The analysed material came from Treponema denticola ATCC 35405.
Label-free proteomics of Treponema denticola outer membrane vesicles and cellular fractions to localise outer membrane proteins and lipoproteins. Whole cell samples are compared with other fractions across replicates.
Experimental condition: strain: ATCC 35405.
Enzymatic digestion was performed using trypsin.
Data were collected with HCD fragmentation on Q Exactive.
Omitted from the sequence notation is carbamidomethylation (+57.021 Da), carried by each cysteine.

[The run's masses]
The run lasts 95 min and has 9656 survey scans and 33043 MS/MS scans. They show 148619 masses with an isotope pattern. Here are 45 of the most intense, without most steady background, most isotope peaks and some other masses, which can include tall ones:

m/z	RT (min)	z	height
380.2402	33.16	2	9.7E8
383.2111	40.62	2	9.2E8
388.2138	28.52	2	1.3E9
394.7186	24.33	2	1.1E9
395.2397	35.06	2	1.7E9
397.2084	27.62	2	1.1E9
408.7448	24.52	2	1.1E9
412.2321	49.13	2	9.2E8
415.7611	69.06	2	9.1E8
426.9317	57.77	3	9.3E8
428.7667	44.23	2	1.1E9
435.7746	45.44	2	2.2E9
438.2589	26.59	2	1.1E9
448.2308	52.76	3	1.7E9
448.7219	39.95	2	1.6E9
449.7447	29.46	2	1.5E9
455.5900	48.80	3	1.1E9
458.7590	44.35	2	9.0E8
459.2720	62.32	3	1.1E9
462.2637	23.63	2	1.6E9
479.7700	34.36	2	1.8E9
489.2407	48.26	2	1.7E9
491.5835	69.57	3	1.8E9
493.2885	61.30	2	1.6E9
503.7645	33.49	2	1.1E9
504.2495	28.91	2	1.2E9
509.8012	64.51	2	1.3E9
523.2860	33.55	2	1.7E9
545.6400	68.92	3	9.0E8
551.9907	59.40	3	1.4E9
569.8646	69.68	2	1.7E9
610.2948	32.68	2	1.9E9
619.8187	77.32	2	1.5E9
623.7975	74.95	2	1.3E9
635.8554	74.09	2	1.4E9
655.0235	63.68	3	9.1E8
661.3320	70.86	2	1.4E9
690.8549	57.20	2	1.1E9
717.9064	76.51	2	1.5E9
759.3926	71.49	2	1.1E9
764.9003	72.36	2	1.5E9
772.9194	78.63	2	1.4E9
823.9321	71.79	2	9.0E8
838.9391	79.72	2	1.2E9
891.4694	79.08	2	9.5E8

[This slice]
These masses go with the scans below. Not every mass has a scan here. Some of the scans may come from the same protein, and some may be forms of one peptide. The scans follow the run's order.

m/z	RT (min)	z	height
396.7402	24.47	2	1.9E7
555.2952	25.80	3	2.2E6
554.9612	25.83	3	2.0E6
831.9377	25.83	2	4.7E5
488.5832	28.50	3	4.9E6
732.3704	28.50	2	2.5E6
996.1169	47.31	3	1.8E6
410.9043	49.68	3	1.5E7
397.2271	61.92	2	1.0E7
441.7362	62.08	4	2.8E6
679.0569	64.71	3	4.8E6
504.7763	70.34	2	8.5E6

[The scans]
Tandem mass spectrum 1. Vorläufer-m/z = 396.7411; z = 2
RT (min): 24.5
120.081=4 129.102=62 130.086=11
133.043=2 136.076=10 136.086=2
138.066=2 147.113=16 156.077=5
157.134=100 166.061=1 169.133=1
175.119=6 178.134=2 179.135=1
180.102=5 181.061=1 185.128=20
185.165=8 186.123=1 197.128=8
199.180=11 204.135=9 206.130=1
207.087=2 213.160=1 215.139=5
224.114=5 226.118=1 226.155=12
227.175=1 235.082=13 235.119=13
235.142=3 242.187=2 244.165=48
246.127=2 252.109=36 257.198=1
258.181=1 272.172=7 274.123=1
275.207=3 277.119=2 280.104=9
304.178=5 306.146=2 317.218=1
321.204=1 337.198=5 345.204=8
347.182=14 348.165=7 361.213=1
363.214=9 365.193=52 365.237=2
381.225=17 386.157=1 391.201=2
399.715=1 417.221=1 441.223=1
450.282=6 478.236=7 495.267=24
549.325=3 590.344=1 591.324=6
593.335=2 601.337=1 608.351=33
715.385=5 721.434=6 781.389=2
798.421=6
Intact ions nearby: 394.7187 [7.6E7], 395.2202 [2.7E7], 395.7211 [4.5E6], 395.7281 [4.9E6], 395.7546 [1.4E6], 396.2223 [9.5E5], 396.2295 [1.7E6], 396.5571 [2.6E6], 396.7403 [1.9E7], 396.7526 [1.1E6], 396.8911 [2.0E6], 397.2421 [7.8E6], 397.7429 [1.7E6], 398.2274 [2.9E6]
Candidates, best first:
1. ALINHPK (99%)
Peak identities: 147.113 is y1 +K, 244.165 is y2 +P, 381.225 is y3 +H, 495.267 is y4 +N, 608.351 is y5 +I, 721.434 is y6 +L, 185.128 is b2 +AL, 129.102 is y1-H2O, 130.086 is y1-NH3, 226.155 is y2-H2O, 363.214 is y3-H2O, 478.236 is y4-NH3, 591.324 is y5-NH3, 157.134 is a2, 199.180 is int. LI-CO, 224.114 is int. NH-CO, 227.175 is int. LI, 235.119 is int. HP, 252.109 is int. NH, 365.193 is int. INH

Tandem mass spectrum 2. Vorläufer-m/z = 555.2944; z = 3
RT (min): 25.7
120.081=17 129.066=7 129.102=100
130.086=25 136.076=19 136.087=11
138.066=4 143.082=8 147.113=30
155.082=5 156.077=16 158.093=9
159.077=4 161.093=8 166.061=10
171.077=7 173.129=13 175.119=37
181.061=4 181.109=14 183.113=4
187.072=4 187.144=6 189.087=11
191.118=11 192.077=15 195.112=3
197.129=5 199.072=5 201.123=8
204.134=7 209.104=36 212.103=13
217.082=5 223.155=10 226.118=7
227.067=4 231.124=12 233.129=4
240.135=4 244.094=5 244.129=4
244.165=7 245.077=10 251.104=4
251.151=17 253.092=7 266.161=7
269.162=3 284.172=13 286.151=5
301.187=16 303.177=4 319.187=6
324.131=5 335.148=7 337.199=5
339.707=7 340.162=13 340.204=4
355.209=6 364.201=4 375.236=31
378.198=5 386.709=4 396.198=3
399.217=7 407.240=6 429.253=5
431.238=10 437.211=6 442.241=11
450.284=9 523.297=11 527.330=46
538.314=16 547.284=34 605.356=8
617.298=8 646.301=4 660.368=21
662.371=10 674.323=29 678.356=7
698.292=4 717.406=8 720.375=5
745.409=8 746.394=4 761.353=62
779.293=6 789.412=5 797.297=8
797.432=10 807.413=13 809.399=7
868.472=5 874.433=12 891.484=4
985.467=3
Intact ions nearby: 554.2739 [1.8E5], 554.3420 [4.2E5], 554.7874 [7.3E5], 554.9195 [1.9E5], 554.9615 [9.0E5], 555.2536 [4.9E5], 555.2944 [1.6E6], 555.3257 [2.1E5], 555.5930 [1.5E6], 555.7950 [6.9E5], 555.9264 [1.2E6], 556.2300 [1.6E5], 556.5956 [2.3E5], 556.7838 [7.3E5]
Candidates, best first:
1. AKHLPNQLSGGEQQR with an M+1 precursor (95%)
Peak identities: 175.119 is y1 +R, 303.177 is y2 +Q, 431.238 is y3 +Q, 617.298 is y5 +GE, 674.323 is y6 +G, 761.353 is y7 +S, 874.433 is y8 +L, 337.199 is b3 +AKH, 450.284 is b4 +L, 158.093 is y1-NH3, 286.151 is y2-NH3, 985.467 is y9-NH3, 183.113 is b2-NH3, 319.187 is b3-H2O, 386.709 is b7-NH3++

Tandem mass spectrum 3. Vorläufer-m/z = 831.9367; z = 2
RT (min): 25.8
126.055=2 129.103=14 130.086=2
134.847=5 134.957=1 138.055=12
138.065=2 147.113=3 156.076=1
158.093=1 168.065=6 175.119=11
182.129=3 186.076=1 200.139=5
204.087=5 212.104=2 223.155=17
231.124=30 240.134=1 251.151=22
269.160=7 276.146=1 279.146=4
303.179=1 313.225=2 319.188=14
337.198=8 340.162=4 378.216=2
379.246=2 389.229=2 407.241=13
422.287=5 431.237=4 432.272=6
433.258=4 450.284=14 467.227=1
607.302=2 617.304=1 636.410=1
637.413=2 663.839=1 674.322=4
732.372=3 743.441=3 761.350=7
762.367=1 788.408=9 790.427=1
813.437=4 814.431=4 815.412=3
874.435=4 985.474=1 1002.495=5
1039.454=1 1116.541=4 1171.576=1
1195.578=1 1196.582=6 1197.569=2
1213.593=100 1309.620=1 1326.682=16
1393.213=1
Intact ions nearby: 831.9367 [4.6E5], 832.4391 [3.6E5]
Candidates, best first:
1. AKHLPNQLSGGEQQR (99%)
Peak identities: 175.119 is y1 +R, 303.179 is y2 +Q, 431.237 is y3 +Q, 617.304 is y5 +GE, 674.322 is y6 +G, 761.350 is y7 +S, 874.435 is y8 +L, 1002.495 is y9 +Q, 1116.541 is y10 +N, 1213.593 is y11 +P, 607.302 is y11++, 1326.682 is y12 +L, 663.839 is y12++, 732.372 is y13++ +H, 200.139 is b2 +AK, 337.198 is b3 +H, 450.284 is b4 +L, 158.093 is y1-NH3, 985.474 is y9-NH3, 1195.578 is y11-H2O, 182.129 is b2-H2O, 319.188 is b3-H2O, 432.272 is b4-H2O, 433.258 is b4-NH3, 422.287 is a4, 212.104 is int. PN, 223.155 is int. HL-CO, 251.151 is int. HL, 340.162 is int. PNQ, 379.246 is int. KHL

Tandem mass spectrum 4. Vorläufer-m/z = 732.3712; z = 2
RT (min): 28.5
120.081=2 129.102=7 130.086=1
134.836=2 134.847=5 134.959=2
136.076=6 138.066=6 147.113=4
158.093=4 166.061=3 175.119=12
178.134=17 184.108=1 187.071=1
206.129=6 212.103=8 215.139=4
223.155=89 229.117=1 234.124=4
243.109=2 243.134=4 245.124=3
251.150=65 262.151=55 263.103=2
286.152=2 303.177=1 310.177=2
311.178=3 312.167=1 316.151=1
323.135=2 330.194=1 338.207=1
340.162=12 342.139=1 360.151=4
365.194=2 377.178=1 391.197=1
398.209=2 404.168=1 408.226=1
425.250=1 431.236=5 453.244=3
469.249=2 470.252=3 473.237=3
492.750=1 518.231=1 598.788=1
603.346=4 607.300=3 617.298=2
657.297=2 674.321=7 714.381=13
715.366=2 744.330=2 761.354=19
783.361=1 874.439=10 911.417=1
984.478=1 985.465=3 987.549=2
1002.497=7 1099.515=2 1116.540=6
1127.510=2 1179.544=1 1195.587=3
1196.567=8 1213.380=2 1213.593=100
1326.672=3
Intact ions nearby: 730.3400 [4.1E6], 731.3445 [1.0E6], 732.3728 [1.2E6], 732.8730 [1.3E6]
Compared with scan 3, this peptide measures about 199.13 Da lighter. Recurring here: scan 3's y6, y7, y8, y9, y10, y11, y11++ and y12. Moved by the same mass: that scan's b4 to 251.150 (b2 here).
Candidates, best first:
1. HLPNQLSGGEQQR (99%)
Peak identities: 175.119 is y1 +R, 303.177 is y2 +Q, 431.236 is y3 +Q, 617.298 is y5 +GE, 674.321 is y6 +G, 761.354 is y7 +S, 874.439 is y8 +L, 1002.497 is y9 +Q, 1116.540 is y10 +N, 1213.593 is y11 +P, 607.300 is y11++, 1326.672 is y12 +L, 251.150 is b2 +HL, 158.093 is y1-NH3, 286.152 is y2-NH3, 657.297 is y6-NH3, 744.330 is y7-NH3, 984.478 is y9-H2O, 985.465 is y9-NH3, 492.750 is y9-H2O++, 1099.515 is y10-NH3, 1195.587 is y11-H2O, 1196.567 is y11-NH3, 598.788 is y11-NH3++, 330.194 is b3-H2O, 223.155 is a2, 184.108 is int. PN-CO, 187.071 is int. GE, 212.103 is int. PN, 243.109 is int. NQ, 340.162 is int. PNQ, 453.244 is int. LPNQ

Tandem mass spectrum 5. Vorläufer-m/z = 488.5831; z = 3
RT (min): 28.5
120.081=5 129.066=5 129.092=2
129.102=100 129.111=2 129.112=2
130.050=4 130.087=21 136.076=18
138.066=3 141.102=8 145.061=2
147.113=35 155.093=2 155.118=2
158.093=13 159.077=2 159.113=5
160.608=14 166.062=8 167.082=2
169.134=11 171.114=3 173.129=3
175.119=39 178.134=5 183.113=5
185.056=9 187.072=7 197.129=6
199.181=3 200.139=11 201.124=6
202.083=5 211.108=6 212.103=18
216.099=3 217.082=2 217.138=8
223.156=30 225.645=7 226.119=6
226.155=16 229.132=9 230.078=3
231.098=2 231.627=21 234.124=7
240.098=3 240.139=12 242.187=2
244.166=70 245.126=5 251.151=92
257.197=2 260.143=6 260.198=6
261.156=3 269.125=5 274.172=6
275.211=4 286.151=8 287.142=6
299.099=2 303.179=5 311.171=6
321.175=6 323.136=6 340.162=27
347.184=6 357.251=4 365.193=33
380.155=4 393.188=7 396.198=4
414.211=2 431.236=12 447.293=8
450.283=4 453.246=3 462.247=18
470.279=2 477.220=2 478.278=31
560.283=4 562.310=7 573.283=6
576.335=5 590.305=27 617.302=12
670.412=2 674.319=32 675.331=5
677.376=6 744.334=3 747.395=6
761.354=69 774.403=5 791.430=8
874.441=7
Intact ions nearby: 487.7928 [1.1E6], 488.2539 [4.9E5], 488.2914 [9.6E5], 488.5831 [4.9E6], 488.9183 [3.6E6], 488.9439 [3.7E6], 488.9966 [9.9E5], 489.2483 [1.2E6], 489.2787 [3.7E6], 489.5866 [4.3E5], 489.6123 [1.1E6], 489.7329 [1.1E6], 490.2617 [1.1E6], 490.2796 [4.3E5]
The same neutral mass as scan 4, at another charge and at about the same time. Recurring here: scan 4's b2, y1, y2, y3, y5, y6, y7 and y8.
Candidates, best first:
1. HLPNQLSGGEQQR (99%)
Peak identities: 175.119 is y1 +R, 303.179 is y2 +Q, 431.236 is y3 +Q, 560.283 is y4 +E, 617.302 is y5 +G, 674.319 is y6 +G, 761.354 is y7 +S, 874.441 is y8 +L, 251.151 is b2 +HL, 462.247 is b4 +PN, 231.627 is b4++, 590.305 is b5 +Q, 158.093 is y1-NH3, 286.151 is y2-NH3, 414.211 is y3-NH3, 744.334 is y7-NH3, 573.283 is b5-NH3, 287.142 is b5-NH3++, 223.156 is a2, 562.310 is a5, 202.083 is int. SGG, 340.162 is int. PNQ, 453.246 is int. LPNQ, 129.112 is Imm-R
Likely also present: LHNIPVNTETAKK, charge 3, m/z 488.94; its peaks: 147.113 is y1, 275.211 is y2, 365.193 is b3, 447.293 is y4, 478.278 is b4, 576.335 is y5, 791.430 is y7

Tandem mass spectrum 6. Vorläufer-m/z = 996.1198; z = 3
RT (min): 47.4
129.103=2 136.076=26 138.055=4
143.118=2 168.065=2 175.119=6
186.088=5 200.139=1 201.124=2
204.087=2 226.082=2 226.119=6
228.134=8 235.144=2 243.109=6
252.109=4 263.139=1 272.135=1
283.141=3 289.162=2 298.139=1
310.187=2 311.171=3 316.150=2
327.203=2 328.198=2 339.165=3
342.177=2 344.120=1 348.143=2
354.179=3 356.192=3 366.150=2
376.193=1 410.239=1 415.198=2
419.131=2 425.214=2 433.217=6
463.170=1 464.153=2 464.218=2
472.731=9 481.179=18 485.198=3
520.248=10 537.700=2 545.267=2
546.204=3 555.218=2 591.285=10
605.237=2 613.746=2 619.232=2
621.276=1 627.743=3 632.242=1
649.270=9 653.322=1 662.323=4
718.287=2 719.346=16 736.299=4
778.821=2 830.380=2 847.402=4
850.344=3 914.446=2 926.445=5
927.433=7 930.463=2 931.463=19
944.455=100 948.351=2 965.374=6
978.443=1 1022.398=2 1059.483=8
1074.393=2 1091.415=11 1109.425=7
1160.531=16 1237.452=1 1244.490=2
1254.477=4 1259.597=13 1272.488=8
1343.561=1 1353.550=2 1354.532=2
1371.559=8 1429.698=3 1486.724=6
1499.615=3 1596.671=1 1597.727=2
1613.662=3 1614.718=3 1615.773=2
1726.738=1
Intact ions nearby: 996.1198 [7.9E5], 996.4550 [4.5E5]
Candidates, best first: no reliable match

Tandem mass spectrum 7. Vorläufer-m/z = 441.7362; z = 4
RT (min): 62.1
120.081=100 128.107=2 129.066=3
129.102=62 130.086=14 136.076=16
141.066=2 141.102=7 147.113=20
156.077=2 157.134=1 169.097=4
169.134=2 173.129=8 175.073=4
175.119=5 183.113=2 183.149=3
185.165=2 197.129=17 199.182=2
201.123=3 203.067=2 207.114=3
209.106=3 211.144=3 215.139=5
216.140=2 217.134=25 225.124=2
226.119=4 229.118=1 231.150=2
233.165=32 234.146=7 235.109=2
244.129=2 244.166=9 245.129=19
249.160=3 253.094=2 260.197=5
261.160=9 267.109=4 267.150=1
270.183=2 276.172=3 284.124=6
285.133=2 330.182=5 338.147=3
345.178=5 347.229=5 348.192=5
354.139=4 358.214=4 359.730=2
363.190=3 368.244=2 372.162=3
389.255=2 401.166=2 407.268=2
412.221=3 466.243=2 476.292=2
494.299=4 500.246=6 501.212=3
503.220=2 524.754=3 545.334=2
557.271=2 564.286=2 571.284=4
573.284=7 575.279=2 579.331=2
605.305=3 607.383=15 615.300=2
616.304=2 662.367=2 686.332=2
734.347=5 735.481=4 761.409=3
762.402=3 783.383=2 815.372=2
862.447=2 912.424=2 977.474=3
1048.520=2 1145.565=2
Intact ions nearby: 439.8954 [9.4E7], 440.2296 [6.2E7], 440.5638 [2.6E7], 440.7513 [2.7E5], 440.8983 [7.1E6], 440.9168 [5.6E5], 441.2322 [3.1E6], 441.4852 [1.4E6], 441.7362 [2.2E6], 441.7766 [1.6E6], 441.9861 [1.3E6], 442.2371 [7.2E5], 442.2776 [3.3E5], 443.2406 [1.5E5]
Candidates, best first: no reliable match

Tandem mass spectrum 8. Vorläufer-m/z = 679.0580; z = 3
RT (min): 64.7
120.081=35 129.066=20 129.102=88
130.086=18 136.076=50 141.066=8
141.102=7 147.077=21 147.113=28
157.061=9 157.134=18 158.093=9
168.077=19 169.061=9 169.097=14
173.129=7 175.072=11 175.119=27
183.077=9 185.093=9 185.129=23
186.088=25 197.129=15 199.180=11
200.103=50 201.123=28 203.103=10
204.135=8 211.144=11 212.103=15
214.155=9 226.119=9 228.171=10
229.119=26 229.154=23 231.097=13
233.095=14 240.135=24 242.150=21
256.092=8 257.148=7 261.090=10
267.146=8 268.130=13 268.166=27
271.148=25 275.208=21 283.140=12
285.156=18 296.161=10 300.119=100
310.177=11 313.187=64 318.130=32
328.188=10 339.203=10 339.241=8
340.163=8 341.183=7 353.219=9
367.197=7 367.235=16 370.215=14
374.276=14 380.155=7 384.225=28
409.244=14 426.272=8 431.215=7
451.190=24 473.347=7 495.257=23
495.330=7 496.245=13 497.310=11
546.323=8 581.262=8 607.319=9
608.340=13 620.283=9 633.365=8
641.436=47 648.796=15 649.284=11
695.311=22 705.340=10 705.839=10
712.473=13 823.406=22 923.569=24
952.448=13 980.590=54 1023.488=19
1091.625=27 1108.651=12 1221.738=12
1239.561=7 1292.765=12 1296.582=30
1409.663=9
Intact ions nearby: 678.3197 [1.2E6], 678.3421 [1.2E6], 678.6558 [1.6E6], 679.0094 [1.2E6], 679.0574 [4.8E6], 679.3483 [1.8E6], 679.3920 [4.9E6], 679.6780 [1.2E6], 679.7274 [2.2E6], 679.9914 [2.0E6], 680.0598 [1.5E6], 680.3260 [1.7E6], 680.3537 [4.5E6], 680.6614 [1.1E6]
Candidates, best first: no reliable match
Several fragments fit a peptide of similar m/z: QGVIDIIGSEAEKNNYER, charge 3, m/z 679.01; its peaks: 175.119 is y1, 186.088 is b2, 285.156 is b3, 695.311 is y5, 823.406 is y6, 952.448 is y7, 1023.488 is y8, 1239.561 is y10, 1296.582 is y11, 1409.663 is y12

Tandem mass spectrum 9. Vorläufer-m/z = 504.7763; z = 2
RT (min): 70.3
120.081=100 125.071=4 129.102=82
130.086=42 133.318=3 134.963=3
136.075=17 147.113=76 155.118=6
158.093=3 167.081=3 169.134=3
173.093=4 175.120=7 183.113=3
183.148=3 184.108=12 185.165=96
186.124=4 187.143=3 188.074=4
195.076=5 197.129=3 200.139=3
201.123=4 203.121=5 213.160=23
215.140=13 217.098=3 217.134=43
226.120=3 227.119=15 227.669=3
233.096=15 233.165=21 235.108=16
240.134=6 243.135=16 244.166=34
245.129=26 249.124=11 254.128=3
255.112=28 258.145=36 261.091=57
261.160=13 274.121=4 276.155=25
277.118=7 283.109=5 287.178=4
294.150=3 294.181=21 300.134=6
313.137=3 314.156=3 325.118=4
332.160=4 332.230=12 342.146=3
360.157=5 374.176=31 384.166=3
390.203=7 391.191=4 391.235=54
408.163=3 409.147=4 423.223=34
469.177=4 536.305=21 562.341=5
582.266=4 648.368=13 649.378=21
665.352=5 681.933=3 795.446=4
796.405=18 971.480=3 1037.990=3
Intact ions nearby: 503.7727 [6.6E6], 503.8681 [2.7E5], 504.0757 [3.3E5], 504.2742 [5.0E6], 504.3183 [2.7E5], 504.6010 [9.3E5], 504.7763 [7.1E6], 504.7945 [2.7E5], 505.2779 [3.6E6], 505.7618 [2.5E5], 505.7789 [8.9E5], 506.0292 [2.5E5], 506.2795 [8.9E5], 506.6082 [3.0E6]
Candidates, best first:
1. LVMEIFEK (99%)
Peak identities: 147.113 is y1 +K, 276.155 is y2 +E, 423.223 is y3 +F, 536.305 is y4 +I, 665.352 is y5 +E, 796.405 is y6 +M, 213.160 is b2 +LV, 129.102 is y1-H2O, 130.086 is y1-NH3, 258.145 is y2-H2O, 185.165 is a2, 360.157 is int. VME, 374.176 is int. MEI, 390.203 is int. EIF, 120.081 is Imm-F

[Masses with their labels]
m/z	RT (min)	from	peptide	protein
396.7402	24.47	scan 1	ALINHPK	ABC transporter, ATP-binding protein, putative (Q73MJ2)
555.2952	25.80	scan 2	AKHLPNQLSGGEQQR with an M+1 precursor	ABC transporter, ATP-binding protein, putative (Q73MJ2)
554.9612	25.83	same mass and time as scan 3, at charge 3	AKHLPNQLSGGEQQR	ABC transporter, ATP-binding protein, putative (Q73MJ2)
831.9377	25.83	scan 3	AKHLPNQLSGGEQQR	ABC transporter, ATP-binding protein, putative (Q73MJ2)
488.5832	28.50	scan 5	HLPNQLSGGEQQR	ABC transporter, ATP-binding protein, putative (Q73MJ2)
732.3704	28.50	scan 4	HLPNQLSGGEQQR	ABC transporter, ATP-binding protein, putative (Q73MJ2)
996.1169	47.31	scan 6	unlabelled	-
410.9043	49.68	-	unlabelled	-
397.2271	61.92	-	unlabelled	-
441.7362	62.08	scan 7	unlabelled	-
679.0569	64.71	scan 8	unlabelled	-
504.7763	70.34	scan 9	LVMEIFEK	ABC transporter, ATP-binding protein, putative (Q73MJ2)

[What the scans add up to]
- Scans 1, 2, 3, 4, 5 and 9: 4 peptides of ABC transporter, ATP-binding protein, putative (TDE_1516, Q73MJ2). These scans cover residues 130-144, 150-156 and 174-181 of its 230 residues.